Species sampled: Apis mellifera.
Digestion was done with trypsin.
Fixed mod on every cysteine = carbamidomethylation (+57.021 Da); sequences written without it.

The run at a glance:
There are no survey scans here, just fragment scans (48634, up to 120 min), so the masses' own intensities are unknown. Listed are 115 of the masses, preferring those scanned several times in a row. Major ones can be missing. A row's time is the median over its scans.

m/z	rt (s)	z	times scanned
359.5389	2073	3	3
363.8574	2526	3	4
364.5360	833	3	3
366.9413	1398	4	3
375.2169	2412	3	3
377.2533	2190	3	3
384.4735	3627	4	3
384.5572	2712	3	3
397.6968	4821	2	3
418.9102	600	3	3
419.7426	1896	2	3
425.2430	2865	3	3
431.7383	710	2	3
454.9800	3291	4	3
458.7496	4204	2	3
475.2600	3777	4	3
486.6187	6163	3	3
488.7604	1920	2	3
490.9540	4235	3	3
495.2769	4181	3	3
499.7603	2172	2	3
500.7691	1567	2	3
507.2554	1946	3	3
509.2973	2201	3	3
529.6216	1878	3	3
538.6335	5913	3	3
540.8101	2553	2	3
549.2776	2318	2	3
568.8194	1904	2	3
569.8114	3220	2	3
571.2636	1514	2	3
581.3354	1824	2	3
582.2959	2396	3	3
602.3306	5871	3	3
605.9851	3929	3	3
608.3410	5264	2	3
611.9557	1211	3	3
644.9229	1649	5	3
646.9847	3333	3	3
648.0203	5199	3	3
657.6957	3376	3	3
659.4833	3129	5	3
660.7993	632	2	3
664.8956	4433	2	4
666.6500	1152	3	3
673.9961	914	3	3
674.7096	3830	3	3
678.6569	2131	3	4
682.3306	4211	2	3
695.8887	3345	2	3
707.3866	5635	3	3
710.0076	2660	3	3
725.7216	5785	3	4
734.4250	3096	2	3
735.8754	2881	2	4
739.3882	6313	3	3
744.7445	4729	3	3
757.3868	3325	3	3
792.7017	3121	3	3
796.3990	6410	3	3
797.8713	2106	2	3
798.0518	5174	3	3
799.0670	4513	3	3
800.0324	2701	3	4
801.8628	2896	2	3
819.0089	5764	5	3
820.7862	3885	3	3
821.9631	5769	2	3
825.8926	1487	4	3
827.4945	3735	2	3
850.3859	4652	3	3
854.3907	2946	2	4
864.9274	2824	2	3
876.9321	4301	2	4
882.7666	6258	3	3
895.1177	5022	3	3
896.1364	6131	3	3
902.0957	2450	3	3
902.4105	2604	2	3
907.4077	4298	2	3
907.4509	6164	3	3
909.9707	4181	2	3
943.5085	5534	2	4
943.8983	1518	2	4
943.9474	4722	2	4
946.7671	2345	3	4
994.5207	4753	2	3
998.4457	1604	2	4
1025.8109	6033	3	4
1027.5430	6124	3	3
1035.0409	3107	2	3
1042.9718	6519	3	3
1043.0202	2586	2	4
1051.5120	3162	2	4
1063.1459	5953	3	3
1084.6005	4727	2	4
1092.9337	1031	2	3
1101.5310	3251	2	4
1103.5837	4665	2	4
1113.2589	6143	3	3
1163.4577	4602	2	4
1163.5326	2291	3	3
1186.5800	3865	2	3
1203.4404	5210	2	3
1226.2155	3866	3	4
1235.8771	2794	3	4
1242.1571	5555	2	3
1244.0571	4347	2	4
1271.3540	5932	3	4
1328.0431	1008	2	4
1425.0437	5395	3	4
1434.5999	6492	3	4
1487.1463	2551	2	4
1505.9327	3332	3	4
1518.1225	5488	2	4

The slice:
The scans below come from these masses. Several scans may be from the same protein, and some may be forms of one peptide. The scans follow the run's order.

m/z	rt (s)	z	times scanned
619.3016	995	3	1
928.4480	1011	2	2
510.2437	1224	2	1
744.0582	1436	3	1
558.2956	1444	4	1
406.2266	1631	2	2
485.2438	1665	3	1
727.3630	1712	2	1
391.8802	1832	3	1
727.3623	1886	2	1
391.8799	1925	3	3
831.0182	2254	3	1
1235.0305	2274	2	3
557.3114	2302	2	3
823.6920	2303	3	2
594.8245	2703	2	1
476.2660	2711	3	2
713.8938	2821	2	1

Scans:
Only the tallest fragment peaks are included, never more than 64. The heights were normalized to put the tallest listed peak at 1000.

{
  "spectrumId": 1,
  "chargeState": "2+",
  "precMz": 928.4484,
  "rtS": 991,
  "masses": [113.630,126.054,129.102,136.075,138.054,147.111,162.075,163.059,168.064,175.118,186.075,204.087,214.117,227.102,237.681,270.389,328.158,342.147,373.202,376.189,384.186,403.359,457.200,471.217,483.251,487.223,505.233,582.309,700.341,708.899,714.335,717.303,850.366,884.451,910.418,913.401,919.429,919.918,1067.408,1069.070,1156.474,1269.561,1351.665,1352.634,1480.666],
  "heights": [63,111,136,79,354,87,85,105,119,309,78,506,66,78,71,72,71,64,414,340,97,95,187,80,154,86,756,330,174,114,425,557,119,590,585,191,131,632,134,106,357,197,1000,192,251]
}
Peak annotations: 175.12 y1 | 376.19 y3 | 505.23 y4 | 717.30 y6 | 700.34 y12²⁺ | 214.12 b2 | 328.16 b3 | 457.20 b4 | 1351.67 b12 | 487.22 y4-H2O | 913.40 y8-NH3 | 1156.47 y10-NH3 | 1269.56 y11-NH3 | 919.43 precursor-H2O²⁺ | 919.92 precursor-NH3²⁺ | 471.22 internal NNEI
Best candidate: VNNEIINEGRPDESNR, 0.90
Source protein: Fasciclin-3 isoform X5 (LOC724243, A0A7M7MS90)

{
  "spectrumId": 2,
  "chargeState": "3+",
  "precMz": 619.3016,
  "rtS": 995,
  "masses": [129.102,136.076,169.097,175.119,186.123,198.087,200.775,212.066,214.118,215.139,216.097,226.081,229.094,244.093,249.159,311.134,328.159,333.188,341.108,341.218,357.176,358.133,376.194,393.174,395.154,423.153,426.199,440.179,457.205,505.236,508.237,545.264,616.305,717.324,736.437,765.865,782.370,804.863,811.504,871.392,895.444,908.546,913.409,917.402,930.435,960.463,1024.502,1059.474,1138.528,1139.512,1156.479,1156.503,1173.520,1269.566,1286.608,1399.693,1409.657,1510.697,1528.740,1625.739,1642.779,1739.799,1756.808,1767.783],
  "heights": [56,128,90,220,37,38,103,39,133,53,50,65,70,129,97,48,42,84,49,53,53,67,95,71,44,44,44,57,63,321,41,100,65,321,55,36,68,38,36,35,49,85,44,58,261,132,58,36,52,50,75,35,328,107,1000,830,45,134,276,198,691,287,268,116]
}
The same neutral mass as scan 1, at another charge and at about the same time. The peaks in common include scan 1's b2, b3, b4, y1, y3 and y4.
Peak annotations: 175.12 y1 | 376.19 y3 | 505.24 y4 | 717.32 y6 | 930.44 y8 | 1059.47 y9 | 1173.52 y10 | 1286.61 y11 | 1399.69 y12 | 1528.74 y13 | 1642.78 y14 | 1756.81 y15 | 214.12 b2 | 328.16 b3 | 457.21 b4 | 913.41 y8-NH3 | 1156.50 y10-NH3 | 1269.57 y11-NH3 | 1625.74 y14-NH3 | 1739.80 y15-NH3 | 311.13 b3-NH3 | 440.18 b4-NH3 | 186.12 a2 | 216.10 internal NE-CO | 226.08 internal NE-H2O | 229.09 internal NN | 244.09 internal NE | 341.22 internal IIN | 357.18 internal NEI | 358.13 internal NNE
Best candidate: VNNEIINEGRPDESNR, 0.99
Source protein: Fasciclin-3 isoform X5 (LOC724243, A0A7M7MS90)

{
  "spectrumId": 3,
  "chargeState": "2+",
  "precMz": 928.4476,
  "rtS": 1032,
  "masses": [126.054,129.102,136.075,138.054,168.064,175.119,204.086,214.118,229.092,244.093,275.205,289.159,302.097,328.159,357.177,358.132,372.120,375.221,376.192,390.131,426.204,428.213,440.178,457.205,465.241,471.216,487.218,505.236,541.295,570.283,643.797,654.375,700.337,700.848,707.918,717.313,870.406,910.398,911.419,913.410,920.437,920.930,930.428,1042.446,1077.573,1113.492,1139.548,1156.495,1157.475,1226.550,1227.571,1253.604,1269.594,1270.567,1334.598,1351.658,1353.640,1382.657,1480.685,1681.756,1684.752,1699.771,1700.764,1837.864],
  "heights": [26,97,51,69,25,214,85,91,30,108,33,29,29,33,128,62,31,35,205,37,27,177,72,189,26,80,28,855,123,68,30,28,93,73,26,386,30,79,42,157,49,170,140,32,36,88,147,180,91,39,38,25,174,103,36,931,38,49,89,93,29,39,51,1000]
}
Same precursor as scan 1. Shared peaks include scan 1's b3, b4, b12, y1, y3, y4, y6 and y12²⁺.
Peak annotations: 175.12 y1 | 289.16 y2 | 376.19 y3 | 505.24 y4 | 717.31 y6 | 930.43 y8 | 643.80 y11²⁺ | 700.34 y12²⁺ | 214.12 b2 | 328.16 b3 | 457.21 b4 | 570.28 b5 | 1351.66 b12 | 1480.69 b13 | 1681.76 b15 | 487.22 y4-H2O | 913.41 y8-NH3 | 1042.45 y9-NH3 | 1156.50 y10-NH3 | 1269.59 y11-NH3 | 1382.66 y12-NH3 | 870.41 y15-NH3²⁺ | 440.18 b4-NH3 | 1334.60 b12-NH3 | 229.09 internal NN | 244.09 internal NE | 357.18 internal NEI | 358.13 internal NNE | 426.20 internal GRPD | 471.22 internal NNEI
Best candidate: VNNEIINEGRPDESNR, 0.99
Source protein: Fasciclin-3 isoform X5 (LOC724243, A0A7M7MS90)

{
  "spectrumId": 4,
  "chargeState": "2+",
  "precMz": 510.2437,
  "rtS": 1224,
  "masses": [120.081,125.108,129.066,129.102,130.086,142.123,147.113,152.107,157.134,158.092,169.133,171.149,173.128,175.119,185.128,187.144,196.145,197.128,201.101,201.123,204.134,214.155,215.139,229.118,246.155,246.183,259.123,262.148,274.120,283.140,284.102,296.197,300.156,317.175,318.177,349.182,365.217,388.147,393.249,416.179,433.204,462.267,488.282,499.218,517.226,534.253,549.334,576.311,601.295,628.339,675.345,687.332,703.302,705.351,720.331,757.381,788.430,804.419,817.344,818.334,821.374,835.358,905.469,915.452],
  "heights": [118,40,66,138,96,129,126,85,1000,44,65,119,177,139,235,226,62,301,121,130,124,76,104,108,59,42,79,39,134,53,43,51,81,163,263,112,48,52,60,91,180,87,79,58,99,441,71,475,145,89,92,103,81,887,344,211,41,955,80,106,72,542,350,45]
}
Peak annotations: 147.11 y1 | 204.13 y2 | 318.18 y3 | 433.20 y4 | 534.25 y5 | 720.33 y6 | 835.36 y7 | 185.13 b2 | 300.16 b3 | 129.10 y1-H2O | 130.09 y1-NH3 | 416.18 y4-NH3 | 517.23 y5-NH3 | 703.30 y6-NH3 | 817.34 y7-H2O | 818.33 y7-NH3 | 157.13 a2 | 388.15 internal TDNG
Best candidate: ALDWTDNGK, 0.99
Source protein: Fasciclin-3 isoform X5 (LOC724243, A0A7M7MS90)
Probably mixed in: LTVENLSSR, 2+, precursor 509.78. Ions: 175.12 y1 | 215.14 b2 | 349.18 y3 | 462.27 y4 | 576.31 y5 | 705.35 y6 | 804.42 y7 | 905.47 y8

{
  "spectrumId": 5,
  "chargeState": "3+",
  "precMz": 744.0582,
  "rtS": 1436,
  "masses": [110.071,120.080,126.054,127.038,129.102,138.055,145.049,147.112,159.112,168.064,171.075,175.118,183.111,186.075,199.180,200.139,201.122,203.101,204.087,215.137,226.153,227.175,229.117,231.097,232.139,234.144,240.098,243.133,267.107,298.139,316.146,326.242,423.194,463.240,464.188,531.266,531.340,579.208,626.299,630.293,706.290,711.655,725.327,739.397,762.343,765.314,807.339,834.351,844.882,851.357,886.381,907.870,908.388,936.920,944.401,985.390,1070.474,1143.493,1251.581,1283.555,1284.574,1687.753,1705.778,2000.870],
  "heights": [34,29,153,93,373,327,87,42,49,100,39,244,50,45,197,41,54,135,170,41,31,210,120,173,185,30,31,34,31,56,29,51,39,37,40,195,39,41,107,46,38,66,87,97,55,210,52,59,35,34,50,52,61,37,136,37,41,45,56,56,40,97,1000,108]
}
Peak annotations: 175.12 y1 | 232.14 y2 | 1705.78 y16 | 227.18 b2 | 326.24 b3 | 844.88 y16-NH3²⁺ | 199.18 a2 | 423.19 internal PPNN | 110.07 imm(H)
Best candidate: IIVAKPPNNPELHTSQGSDGR, 0.90
Source protein: Fasciclin-3 isoform X5 (LOC724243, A0A7M7MS90)

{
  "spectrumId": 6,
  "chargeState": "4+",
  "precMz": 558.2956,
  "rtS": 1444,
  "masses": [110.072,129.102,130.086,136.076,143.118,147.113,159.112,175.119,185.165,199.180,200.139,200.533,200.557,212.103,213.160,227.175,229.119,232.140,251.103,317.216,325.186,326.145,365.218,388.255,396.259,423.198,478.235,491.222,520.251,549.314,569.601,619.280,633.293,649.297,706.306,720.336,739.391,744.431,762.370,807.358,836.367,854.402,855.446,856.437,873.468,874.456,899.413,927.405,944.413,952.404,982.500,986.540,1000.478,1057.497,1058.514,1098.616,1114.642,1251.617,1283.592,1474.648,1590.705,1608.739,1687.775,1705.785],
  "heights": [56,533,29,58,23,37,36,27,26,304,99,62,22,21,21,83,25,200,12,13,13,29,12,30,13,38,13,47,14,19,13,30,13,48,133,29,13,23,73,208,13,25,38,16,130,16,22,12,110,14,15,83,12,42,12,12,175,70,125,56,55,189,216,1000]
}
Same neutral mass as scan 5, in a different charge state and at about the same time. Shared peaks include scan 5's b2, y1, y2 and y16.
Peak annotations: 175.12 y1 | 232.14 y2 | 491.22 y5 | 619.28 y6 | 706.31 y7 | 807.36 y8 | 944.41 y9 | 1057.50 y10 | 1283.59 y12 | 1608.74 y15 | 1705.79 y16 | 227.18 b2 | 927.41 y9-NH3 | 520.25 y10-H2O²⁺ | 633.29 y12-H2O²⁺ | 1590.71 y15-H2O | 1687.78 y16-H2O | 199.18 a2 | 185.17 internal IV-CO | 200.14 internal AK | 212.10 internal PN | 213.16 internal IV | 326.15 internal PNN | 396.26 internal VAKP | 423.20 internal PPNN | 649.30 internal PPNNPE | 110.07 imm(H)
Best candidate: IIVAKPPNNPELHTSQGSDGR, 0.99
Source protein: Fasciclin-3 isoform X5 (LOC724243, A0A7M7MS90)

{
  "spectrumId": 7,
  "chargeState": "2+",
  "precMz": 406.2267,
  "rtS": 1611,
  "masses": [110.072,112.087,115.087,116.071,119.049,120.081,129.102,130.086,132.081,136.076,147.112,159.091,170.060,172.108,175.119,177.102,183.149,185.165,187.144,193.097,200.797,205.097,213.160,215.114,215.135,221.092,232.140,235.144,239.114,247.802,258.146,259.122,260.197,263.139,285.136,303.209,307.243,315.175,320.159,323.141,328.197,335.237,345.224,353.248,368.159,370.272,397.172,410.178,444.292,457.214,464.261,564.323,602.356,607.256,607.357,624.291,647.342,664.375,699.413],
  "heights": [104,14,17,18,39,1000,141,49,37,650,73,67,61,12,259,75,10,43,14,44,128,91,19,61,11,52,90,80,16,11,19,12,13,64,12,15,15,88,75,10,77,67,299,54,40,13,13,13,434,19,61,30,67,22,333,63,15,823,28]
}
Peak annotations: 175.12 y1 | 232.14 y2 | 345.22 y3 | 444.29 y4 | 607.36 y5 | 664.38 y6 | 205.10 b2 | 368.16 b3 | 215.11 y2-NH3 | 328.20 y3-NH3 | 177.10 a2 | 185.17 internal VI-CO | 193.10 internal GY-CO | 213.16 internal VI | 221.09 internal GY | 235.14 internal YV-CO | 263.14 internal YV | 320.16 internal GYV | 112.09 imm(R-NH3) | 120.08 imm(F) | 136.08 imm(Y)
Best candidate: FGYVIGR, 0.99
Source protein: Fasciclin-3 isoform X5 (LOC724243, A0A7M7MS90)

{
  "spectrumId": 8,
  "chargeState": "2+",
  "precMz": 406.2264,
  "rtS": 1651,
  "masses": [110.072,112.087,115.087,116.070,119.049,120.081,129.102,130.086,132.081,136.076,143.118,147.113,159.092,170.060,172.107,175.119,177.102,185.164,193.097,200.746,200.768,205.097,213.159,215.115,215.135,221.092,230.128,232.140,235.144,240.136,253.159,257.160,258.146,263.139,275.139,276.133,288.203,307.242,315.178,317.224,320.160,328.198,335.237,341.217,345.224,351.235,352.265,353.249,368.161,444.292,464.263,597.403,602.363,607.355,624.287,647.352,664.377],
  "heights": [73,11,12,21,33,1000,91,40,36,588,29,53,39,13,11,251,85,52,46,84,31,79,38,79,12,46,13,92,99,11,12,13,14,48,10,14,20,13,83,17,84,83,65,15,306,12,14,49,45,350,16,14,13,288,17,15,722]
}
Same precursor as scan 7. Shared peaks include that scan's b2, b3, y1, y2, y3, y4, y5 and y6.
Peak annotations: 175.12 y1 | 232.14 y2 | 345.22 y3 | 444.29 y4 | 607.36 y5 | 664.38 y6 | 205.10 b2 | 368.16 b3 | 215.12 y2-NH3 | 328.20 y3-NH3 | 647.35 y6-NH3 | 177.10 a2 | 185.16 internal VI-CO | 193.10 internal GY-CO | 213.16 internal VI | 221.09 internal GY | 235.14 internal YV-CO | 263.14 internal YV | 320.16 internal GYV | 112.09 imm(R-NH3) | 120.08 imm(F) | 136.08 imm(Y)
Best candidate: FGYVIGR, 0.99
Source protein: Fasciclin-3 isoform X5 (LOC724243, A0A7M7MS90)

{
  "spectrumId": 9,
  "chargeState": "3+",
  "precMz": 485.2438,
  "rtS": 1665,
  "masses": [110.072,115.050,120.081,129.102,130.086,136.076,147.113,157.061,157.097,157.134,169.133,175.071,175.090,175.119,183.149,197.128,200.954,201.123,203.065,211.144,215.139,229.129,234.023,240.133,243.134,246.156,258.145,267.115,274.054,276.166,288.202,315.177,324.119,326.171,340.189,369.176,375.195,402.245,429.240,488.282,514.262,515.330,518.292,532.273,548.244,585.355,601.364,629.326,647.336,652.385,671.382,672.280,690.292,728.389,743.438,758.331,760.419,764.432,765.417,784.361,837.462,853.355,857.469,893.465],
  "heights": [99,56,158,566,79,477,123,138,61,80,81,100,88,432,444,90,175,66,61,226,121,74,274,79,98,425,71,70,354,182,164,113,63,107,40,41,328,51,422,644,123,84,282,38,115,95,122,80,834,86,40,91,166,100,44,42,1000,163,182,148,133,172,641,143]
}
Peak annotations: 175.12 y1 | 246.16 y2 | 375.20 y3 | 488.28 y4 | 601.36 y5 | 764.43 y6 | 893.47 y7 | 203.07 b2 | 690.29 b6 | 853.36 b7 | 229.13 y2-NH3 | 672.28 b6-H2O | 175.07 a2 | 136.08 imm(Y)
Best candidate: SDTEKEYILEAR, 0.99
Source protein: Fasciclin-3 isoform X5 (LOC724243, A0A7M7MS90)
Probably mixed in: IPLELETR, 2+, precursor 485.78. Ions: 211.14 b2 | 276.17 y2 | 518.29 y4 | 647.34 y5 | 760.42 y6 | 857.47 y7

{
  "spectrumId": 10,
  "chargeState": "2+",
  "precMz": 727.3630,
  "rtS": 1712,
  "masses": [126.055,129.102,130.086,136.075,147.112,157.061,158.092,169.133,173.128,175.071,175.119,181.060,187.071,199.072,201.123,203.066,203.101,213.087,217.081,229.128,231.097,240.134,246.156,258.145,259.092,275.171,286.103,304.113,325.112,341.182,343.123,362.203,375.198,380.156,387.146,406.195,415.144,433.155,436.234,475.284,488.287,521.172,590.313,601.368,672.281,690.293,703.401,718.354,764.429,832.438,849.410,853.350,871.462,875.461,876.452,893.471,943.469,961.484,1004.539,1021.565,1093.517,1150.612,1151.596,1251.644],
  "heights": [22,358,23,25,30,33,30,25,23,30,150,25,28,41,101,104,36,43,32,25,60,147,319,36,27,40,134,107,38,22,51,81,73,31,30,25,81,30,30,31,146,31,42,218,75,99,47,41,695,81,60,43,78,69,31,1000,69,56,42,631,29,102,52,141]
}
Same neutral mass as scan 9, in a different charge state. Recurring here: scan 9's b7, y1, y2, y3, y4, y5, y6 and y7.
Peak annotations: 175.12 y1 | 246.16 y2 | 375.20 y3 | 488.29 y4 | 601.37 y5 | 764.43 y6 | 893.47 y7 | 1021.57 y8 | 1150.61 y9 | 203.07 b2 | 304.11 b3 | 433.16 b4 | 690.29 b6 | 853.35 b7 | 158.09 y1-NH3 | 229.13 y2-NH3 | 875.46 y7-H2O | 876.45 y7-NH3 | 1004.54 y8-NH3 | 286.10 b3-H2O | 415.14 b4-H2O | 672.28 b6-H2O | 175.07 a2 | 718.35 precursor-H2O²⁺ | 199.07 internal DT-H2O | 203.10 internal TE-CO | 213.09 internal TE-H2O | 217.08 internal DT | 231.10 internal TE | 240.13 internal EK-H2O | 258.15 internal EK | 406.20 internal EYI | 136.08 imm(Y)
Best candidate: SDTEKEYILEAR, 0.99
Source protein: Fasciclin-3 isoform X5 (LOC724243, A0A7M7MS90)

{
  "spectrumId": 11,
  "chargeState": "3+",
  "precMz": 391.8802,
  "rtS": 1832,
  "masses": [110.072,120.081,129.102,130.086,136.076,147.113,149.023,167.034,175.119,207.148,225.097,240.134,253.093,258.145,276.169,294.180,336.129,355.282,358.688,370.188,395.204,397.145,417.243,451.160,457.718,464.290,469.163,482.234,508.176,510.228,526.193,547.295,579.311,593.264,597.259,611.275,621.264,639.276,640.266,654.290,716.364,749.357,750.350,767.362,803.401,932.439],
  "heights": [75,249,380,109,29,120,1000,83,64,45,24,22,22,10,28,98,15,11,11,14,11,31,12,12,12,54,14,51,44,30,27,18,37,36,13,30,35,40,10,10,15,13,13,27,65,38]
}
Peak annotations: 147.11 y1 | 294.18 y2 | 464.29 y4 | 579.31 y5 | 716.36 y6 | 358.69 y6²⁺ | 803.40 y7 | 932.44 y8 | 767.36 b7 | 129.10 y1-H2O | 130.09 y1-NH3 | 276.17 y2-H2O | 457.72 y8-H2O²⁺ | 749.36 b7-H2O | 750.35 b7-NH3 | 397.15 internal SHDG | 469.16 internal ESHD | 482.23 internal KESH | 110.07 imm(H) | 120.08 imm(F)
Best candidate: IKESHDGIFK, 0.99
Source protein: Fasciclin-3 isoform X5 (LOC724243, A0A7M7MS90)

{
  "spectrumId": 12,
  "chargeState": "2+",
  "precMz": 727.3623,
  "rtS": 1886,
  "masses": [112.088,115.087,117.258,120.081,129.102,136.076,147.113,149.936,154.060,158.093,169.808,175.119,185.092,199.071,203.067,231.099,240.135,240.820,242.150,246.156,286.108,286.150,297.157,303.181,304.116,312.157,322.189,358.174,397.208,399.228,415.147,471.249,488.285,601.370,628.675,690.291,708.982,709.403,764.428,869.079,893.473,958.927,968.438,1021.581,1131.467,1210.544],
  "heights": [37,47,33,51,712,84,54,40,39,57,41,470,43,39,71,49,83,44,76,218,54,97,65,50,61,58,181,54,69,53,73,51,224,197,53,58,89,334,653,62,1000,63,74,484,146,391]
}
Same neutral mass as scan 9, at another charge, but 4 min later. Shared peaks include that scan's b2, b6, y1, y2, y4, y5, y6 and y7.
Peak annotations: 175.12 y1 | 246.16 y2 | 488.29 y4 | 601.37 y5 | 764.43 y6 | 893.47 y7 | 1021.58 y8 | 203.07 b2 | 304.12 b3 | 690.29 b6 | 158.09 y1-NH3 | 358.17 y3-NH3 | 471.25 y4-NH3 | 286.11 b3-H2O | 415.15 b4-H2O | 231.10 internal TE | 112.09 imm(R-NH3) | 136.08 imm(Y)
Best candidate: SDTEKEYILEAR, 0.99
Source protein: Fasciclin-3 isoform X5 (LOC724243, A0A7M7MS90)

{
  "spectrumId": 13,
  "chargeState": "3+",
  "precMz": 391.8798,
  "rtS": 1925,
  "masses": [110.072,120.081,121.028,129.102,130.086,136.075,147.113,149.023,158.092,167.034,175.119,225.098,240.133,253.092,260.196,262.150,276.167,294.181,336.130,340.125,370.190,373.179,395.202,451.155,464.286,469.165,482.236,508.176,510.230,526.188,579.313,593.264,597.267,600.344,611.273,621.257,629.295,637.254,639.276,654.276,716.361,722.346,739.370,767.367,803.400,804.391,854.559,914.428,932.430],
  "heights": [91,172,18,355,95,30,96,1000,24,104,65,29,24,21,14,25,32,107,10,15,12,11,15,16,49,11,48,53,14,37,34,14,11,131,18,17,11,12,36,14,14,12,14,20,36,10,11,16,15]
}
Same precursor as scan 11, but 2 min later. Shared peaks include that scan's b7, y1, y2, y4, y5 and y7.
Peak annotations: 147.11 y1 | 294.18 y2 | 464.29 y4 | 579.31 y5 | 803.40 y7 | 767.37 b7 | 129.10 y1-H2O | 130.09 y1-NH3 | 914.43 y8-H2O | 739.37 a7 | 340.13 internal SHD | 469.17 internal ESHD | 482.24 internal KESH | 110.07 imm(H) | 120.08 imm(F)
Best candidate: IKESHDGIFK, 0.99
Source protein: Fasciclin-3 isoform X5 (LOC724243, A0A7M7MS90)

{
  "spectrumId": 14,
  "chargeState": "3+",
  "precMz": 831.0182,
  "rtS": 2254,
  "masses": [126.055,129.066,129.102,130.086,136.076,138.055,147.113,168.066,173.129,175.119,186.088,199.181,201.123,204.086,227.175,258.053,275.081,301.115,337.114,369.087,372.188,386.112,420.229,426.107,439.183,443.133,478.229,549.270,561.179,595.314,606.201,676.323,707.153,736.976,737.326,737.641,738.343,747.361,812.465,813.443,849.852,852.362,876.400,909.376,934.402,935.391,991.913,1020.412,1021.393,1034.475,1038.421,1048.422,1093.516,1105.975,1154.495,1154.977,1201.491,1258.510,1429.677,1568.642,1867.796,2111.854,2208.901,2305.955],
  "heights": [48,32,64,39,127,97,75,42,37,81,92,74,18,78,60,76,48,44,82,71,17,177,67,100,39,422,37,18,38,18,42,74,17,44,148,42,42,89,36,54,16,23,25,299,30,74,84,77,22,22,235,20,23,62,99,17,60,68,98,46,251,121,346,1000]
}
Peak annotations: 175.12 y1 | 676.32 y6 | 747.36 y7 | 876.40 y8 | 1034.48 y10 | 1568.64 y14 | 1867.80 y17 | 934.40 y17²⁺ | 991.91 y18²⁺ | 2111.85 y19 | 2208.90 y20 | 736.98 y20³⁺ | 2305.96 y21 | 186.09 b2 | 129.07 internal AG | 439.18 internal PPED | 136.08 imm(Y)
Best candidate: GQPPEDGIEYYGEGTEAGQCGVR with a sodium ion in place of a proton (+21.982 Da); the site is not settled, 0.90
Source protein: Fasciclin-3 isoform X5 (LOC724243, A0A7M7MS90)

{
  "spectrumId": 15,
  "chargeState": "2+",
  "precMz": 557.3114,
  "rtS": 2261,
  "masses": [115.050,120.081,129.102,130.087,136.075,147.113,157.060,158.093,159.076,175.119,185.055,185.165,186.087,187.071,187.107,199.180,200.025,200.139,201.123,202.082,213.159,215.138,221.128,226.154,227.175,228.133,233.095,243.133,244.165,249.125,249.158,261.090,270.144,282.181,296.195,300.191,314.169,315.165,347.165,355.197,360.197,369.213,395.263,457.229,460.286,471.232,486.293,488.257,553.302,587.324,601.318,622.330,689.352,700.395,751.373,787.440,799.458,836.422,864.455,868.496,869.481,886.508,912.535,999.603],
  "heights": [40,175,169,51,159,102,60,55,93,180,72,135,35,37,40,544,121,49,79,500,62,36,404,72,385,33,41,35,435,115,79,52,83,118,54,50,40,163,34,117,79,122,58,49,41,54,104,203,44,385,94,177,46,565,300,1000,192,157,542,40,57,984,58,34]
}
Peak annotations: 147.11 y1 | 244.17 y2 | 486.29 y4 | 601.32 y5 | 799.46 y7 | 912.54 y8 | 202.08 b2 | 315.17 b3 | 129.10 y1-H2O | 130.09 y1-NH3 | 226.15 y2-H2O | 355.20 y3-H2O | 185.06 b2-NH3 | 314.17 internal VVD | 457.23 internal VDIE
Best candidate: SNLVVDIEPK, 0.99
Source protein: Fasciclin-3 isoform X5 (LOC724243, A0A7M7MS90)
Probably mixed in: LLVSLVQANR, 2+, precursor 556.84. Ions: 175.12 y1 | 227.18 b2 | 360.20 y3 | 488.26 y4 | 587.32 y5 | 787.44 y7 | 886.51 y8

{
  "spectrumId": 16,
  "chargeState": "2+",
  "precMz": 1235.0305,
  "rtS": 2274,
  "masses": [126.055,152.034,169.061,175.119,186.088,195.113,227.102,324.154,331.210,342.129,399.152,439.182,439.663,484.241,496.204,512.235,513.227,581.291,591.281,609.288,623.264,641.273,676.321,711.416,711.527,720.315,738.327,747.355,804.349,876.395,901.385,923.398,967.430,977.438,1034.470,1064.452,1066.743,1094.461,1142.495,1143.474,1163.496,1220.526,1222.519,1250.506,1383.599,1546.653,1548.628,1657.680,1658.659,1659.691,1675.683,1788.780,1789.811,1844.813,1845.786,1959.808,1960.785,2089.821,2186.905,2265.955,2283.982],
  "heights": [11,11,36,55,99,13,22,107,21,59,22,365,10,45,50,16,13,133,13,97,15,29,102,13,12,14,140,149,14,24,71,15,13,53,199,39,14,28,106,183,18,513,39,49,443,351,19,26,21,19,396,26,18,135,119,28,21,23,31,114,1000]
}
Relative to scan 14, the neutral mass is about 21.99 Da lighter. Shared peaks include scan 14's b2, y1, y6, y7, y8 and y10. Moved by the same mass: that scan's y14 to 1546.65, y17 to 1845.79, y20 to 2186.91, y21 to 2283.98.
Peak annotations: 175.12 y1 | 331.21 y3 | 676.32 y6 | 747.36 y7 | 876.40 y8 | 977.44 y9 | 1034.47 y10 | 1163.50 y11 | 1220.53 y12 | 1383.60 y13 | 1546.65 y14 | 1675.68 y15 | 1788.78 y16 | 1845.79 y17 | 2186.91 y20 | 2283.98 y21 | 1142.50 y21²⁺ | 186.09 b2 | 923.40 b9 | 1657.68 y15-H2O | 1658.66 y15-NH3 | 2265.96 y21-H2O | 169.06 b2-NH3 | 1960.79 b19-H2O | 195.11 internal PP | 227.10 internal PE | 324.15 internal PPE | 342.13 internal PED | 399.15 internal PEDG | 439.18 internal PPED | 496.20 internal PPEDG | 512.24 internal PEDGI | 609.29 internal PPEDGI | 641.27 internal PEDGIE
Best candidate: GQPPEDGIEYYGEGTEAGQCGVR, 0.99
Source protein: Fasciclin-3 isoform X5 (LOC724243, A0A7M7MS90)

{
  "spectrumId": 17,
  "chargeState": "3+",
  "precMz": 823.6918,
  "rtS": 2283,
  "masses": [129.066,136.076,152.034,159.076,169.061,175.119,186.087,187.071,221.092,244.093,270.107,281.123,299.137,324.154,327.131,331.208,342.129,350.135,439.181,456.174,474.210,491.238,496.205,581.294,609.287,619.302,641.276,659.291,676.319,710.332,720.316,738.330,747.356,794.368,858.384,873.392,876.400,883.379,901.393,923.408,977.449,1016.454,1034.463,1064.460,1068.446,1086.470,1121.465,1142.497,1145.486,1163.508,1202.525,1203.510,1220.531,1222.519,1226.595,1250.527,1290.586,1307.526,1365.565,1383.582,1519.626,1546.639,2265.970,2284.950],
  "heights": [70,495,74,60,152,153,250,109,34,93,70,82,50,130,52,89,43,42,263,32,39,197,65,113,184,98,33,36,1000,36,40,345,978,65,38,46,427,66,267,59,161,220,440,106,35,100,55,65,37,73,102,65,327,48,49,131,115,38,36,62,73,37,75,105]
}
Same neutral mass as scan 16, at another charge and at about the same time. The peaks in common include scan 16's y8, y9, y10, y11, y12, y13, y14 and y21²⁺.
Peak annotations: 175.12 y1 | 331.21 y3 | 491.24 y4 | 619.30 y5 | 676.32 y6 | 747.36 y7 | 876.40 y8 | 977.45 y9 | 1034.46 y10 | 1163.51 y11 | 1220.53 y12 | 1383.58 y13 | 1546.64 y14 | 1142.50 y21²⁺ | 186.09 b2 | 794.37 b8 | 923.41 b9 | 1086.47 b10 | 474.21 y4-NH3 | 659.29 y6-NH3 | 858.38 y8-H2O | 1016.45 y10-H2O | 1145.49 y11-H2O | 1202.53 y12-H2O | 1203.51 y12-NH3 | 2265.97 y21-H2O | 169.06 b2-NH3 | 129.07 internal AG | 159.08 internal GT | 187.07 internal GE | 221.09 internal YG | 244.09 internal GEG | 299.14 internal YY-CO | 324.15 internal PPE | 327.13 internal YY | 342.13 internal PED | 350.14 internal YGE | 439.18 internal PPED | 456.17 internal EYY | 496.21 internal PPEDG | 609.29 internal PPEDGI | 641.28 internal PEDGIE | 136.08 imm(Y)
Best candidate: GQPPEDGIEYYGEGTEAGQCGVR, 0.99
Source protein: Fasciclin-3 isoform X5 (LOC724243, A0A7M7MS90)

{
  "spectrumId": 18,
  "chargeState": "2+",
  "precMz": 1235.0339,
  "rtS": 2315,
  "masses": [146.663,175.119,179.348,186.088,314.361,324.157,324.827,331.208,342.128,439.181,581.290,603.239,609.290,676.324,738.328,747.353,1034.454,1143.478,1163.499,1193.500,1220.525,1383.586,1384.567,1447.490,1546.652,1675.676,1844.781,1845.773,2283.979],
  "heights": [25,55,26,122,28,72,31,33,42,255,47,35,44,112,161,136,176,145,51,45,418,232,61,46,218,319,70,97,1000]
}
The same neutral mass as scan 17, at another charge. Shared peaks include that scan's y3, y6, y7, y10, y11, y12, y13 and y14.
Peak annotations: 175.12 y1 | 331.21 y3 | 676.32 y6 | 747.35 y7 | 1034.45 y10 | 1163.50 y11 | 1220.53 y12 | 1383.59 y13 | 1546.65 y14 | 1675.68 y15 | 1845.77 y17 | 2283.98 y21 | 186.09 b2 | 324.16 internal PPE | 342.13 internal PED | 439.18 internal PPED
Best candidate: GQPPEDGIEYYGEGTEAGQCGVR, 0.99
Source protein: Fasciclin-3 isoform X5 (LOC724243, A0A7M7MS90)

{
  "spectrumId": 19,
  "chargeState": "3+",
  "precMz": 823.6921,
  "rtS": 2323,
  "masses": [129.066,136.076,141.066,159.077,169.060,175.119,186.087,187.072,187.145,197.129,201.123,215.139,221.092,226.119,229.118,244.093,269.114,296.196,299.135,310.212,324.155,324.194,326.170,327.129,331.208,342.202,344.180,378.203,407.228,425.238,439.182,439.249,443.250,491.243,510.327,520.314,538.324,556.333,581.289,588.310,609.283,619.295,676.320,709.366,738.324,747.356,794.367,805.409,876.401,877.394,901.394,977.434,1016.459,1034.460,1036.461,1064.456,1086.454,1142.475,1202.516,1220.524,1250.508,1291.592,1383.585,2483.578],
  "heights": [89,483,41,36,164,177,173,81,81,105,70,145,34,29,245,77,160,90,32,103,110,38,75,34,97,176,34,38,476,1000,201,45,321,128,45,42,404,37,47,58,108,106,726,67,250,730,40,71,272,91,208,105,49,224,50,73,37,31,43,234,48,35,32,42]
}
Same precursor as scan 17. Recurring here: that scan's y6, y7, y8, y9, y10, y12, y13 and y21²⁺.
Peak annotations: 175.12 y1 | 331.21 y3 | 491.24 y4 | 619.30 y5 | 676.32 y6 | 747.36 y7 | 876.40 y8 | 977.43 y9 | 1034.46 y10 | 1220.52 y12 | 1383.59 y13 | 1142.48 y21²⁺ | 186.09 b2 | 794.37 b8 | 1086.45 b10 | 1016.46 y10-H2O | 1202.52 y12-H2O | 169.06 b2-NH3 | 129.07 internal AG | 141.07 internal GT-H2O | 159.08 internal GT | 187.07 internal GE | 221.09 internal YG | 226.12 internal QP | 244.09 internal GEG | 324.16 internal PPE | 439.18 internal PPED | 609.28 internal PPEDGI | 136.08 imm(Y)
Best candidate: GQPPEDGIEYYGEGTEAGQCGVR, 0.99
Source protein: Fasciclin-3 isoform X5 (LOC724243, A0A7M7MS90)

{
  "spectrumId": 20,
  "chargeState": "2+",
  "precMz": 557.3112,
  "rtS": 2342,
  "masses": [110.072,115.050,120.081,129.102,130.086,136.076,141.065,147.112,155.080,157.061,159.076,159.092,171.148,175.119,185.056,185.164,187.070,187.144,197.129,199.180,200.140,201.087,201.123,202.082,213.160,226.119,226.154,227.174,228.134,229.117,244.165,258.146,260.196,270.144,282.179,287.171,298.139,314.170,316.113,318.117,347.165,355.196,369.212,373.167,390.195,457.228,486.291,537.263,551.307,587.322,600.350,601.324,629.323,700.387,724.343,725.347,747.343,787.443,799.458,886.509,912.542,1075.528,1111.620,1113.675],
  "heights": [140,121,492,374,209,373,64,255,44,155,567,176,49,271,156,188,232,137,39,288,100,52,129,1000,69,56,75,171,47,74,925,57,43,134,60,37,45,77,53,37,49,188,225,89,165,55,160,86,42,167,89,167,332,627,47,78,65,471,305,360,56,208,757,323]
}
Same precursor as scan 15. The peaks in common include that scan's b2, y1, y2, y4, y5, y7 and y8.
Peak annotations: 147.11 y1 | 244.17 y2 | 486.29 y4 | 601.32 y5 | 700.39 y6 | 799.46 y7 | 912.54 y8 | 202.08 b2 | 129.10 y1-H2O | 130.09 y1-NH3 | 226.15 y2-H2O | 355.20 y3-H2O | 185.06 b2-NH3 | 298.14 b3-NH3 | 287.17 a3 | 314.17 internal VVD | 457.23 internal VDIE
Best candidate: SNLVVDIEPK, 0.99
Source protein: Fasciclin-3 isoform X5 (LOC724243, A0A7M7MS90)

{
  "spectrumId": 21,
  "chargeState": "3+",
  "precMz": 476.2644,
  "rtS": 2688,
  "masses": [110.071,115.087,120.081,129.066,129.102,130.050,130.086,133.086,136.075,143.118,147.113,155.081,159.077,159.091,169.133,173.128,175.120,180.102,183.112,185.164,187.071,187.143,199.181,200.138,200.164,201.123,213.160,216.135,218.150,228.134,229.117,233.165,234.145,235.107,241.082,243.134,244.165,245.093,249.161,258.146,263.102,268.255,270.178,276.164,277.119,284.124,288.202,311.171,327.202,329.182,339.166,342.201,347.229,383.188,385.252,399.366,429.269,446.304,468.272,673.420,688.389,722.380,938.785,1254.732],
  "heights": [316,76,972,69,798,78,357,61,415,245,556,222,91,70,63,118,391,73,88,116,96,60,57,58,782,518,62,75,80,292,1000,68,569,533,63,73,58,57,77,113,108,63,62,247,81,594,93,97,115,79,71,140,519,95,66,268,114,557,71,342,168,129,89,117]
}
Peak annotations: 147.11 y1 | 234.15 y2 | 347.23 y3 | 446.30 y4 | 673.42 y7 | 229.12 b2 | 342.20 b3 | 129.10 y1-H2O | 130.09 y1-NH3 | 216.14 y2-H2O | 429.27 y4-NH3 | 201.12 a2 | 228.13 internal GGI | 284.12 internal PGE | 327.20 internal GGIV
Best candidate: VEIPGEEGGIVLSK, 0.99
Source protein: Fasciclin-3 isoform X5 (LOC724243, A0A7M7MS90)

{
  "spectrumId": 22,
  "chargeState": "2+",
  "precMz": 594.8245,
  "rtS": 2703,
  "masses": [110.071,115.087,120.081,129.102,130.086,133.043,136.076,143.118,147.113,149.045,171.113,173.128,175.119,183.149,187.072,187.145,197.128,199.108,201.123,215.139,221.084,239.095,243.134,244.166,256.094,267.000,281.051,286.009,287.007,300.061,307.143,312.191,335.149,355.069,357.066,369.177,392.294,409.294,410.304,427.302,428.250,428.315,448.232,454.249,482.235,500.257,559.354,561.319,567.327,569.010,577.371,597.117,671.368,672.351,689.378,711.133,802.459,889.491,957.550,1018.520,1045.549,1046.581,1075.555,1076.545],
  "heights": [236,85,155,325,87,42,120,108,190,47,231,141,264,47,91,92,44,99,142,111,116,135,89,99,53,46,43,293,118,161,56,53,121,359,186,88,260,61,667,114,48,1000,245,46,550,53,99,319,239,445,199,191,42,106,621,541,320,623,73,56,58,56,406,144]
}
Peak annotations: 175.12 y1 | 335.15 y2 | 448.23 y3 | 561.32 y4 | 689.38 y5 | 802.46 y6 | 889.49 y7 | 1075.56 y9 | 171.11 b2 | 672.35 y5-NH3 | 369.18 b4-H2O | 143.12 a2 | 133.04 imm(C(cam))
Best candidate: LGESLQILCR, 0.99
Source protein: Fasciclin-3 isoform X5 (LOC724243, A0A7M7MS90)

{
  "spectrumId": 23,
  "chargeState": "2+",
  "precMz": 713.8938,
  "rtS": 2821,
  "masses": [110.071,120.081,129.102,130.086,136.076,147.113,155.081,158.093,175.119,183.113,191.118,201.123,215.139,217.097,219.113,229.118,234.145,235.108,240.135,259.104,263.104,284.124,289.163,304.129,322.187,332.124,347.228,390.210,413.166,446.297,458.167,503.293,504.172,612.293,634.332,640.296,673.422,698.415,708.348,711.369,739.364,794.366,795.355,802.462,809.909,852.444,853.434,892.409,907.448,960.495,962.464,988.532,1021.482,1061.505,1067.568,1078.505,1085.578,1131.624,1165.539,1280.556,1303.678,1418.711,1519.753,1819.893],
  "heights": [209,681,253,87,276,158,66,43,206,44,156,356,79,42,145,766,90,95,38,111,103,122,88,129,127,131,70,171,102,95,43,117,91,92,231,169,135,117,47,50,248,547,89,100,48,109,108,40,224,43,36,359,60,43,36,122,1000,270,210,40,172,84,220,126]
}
Same neutral mass as scan 21, in a different charge state, but 2 min later. The peaks in common include scan 21's b2, y1, y2, y3, y4 and y7.
Peak annotations: 147.11 y1 | 234.15 y2 | 347.23 y3 | 446.30 y4 | 673.42 y7 | 802.46 y8 | 988.53 y10 | 1085.58 y11 | 229.12 b2 | 129.10 y1-H2O | 130.09 y1-NH3 | 1067.57 y11-H2O | 201.12 a2 | 284.12 internal PGE | 413.17 internal PGEE
Best candidate: VEIPGEEGGIVLSK, 0.99
Source protein: Fasciclin-3 isoform X5 (LOC724243, A0A7M7MS90)
Probably mixed in: FDSGNLCMITGGR, 2+, precursor 714.33. Ions: 175.12 y1 | 263.10 b2 | 289.16 y3 | 390.21 y4 | 503.29 y5 | 634.33 y6 | 794.37 y7 | 907.45 y8 | 1078.51 y10 | 1165.54 y11

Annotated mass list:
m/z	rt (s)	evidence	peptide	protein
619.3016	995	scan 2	VNNEIINEGRPDESNR	Fasciclin-3 isoform X5 (A0A7M7MS90)
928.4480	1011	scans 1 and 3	VNNEIINEGRPDESNR	Fasciclin-3 isoform X5 (A0A7M7MS90)
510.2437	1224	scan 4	ALDWTDNGK	Fasciclin-3 isoform X5 (A0A7M7MS90)
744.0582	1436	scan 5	IIVAKPPNNPELHTSQGSDGR	Fasciclin-3 isoform X5 (A0A7M7MS90)
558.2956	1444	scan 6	IIVAKPPNNPELHTSQGSDGR	Fasciclin-3 isoform X5 (A0A7M7MS90)
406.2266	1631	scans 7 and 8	FGYVIGR	Fasciclin-3 isoform X5 (A0A7M7MS90)
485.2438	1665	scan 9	SDTEKEYILEAR	Fasciclin-3 isoform X5 (A0A7M7MS90)
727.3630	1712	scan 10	SDTEKEYILEAR	Fasciclin-3 isoform X5 (A0A7M7MS90)
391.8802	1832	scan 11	IKESHDGIFK	Fasciclin-3 isoform X5 (A0A7M7MS90)
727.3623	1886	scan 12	SDTEKEYILEAR	Fasciclin-3 isoform X5 (A0A7M7MS90)
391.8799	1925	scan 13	IKESHDGIFK	Fasciclin-3 isoform X5 (A0A7M7MS90)
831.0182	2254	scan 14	GQPPEDGIEYYGEGTEAGQCGVR, carrying a sodium ion in place of a proton (+21.982 Da) at an undetermined site	Fasciclin-3 isoform X5 (A0A7M7MS90)
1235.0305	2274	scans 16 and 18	GQPPEDGIEYYGEGTEAGQCGVR	Fasciclin-3 isoform X5 (A0A7M7MS90)
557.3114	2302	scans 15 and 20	SNLVVDIEPK	Fasciclin-3 isoform X5 (A0A7M7MS90)
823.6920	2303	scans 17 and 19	GQPPEDGIEYYGEGTEAGQCGVR	Fasciclin-3 isoform X5 (A0A7M7MS90)
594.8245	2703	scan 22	LGESLQILCR	Fasciclin-3 isoform X5 (A0A7M7MS90)
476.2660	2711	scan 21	VEIPGEEGGIVLSK	Fasciclin-3 isoform X5 (A0A7M7MS90)
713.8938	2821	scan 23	VEIPGEEGGIVLSK	Fasciclin-3 isoform X5 (A0A7M7MS90)

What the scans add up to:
- Scans 1, 2, 3, 4, 5, 6, 7, 8, 9, 10, 11, 12, 13, 14, 15, 16, 17, 18, 19, 20, 21, 22 and 23: 10 peptides of Fasciclin-3 isoform X5 (LOC724243, A0A7M7MS90). These scans cover residues 33-42, 49-58, 68-104, 108-117, 135-155, 214-222, 258-264, 284-299 and 325-336 of its 540 residues.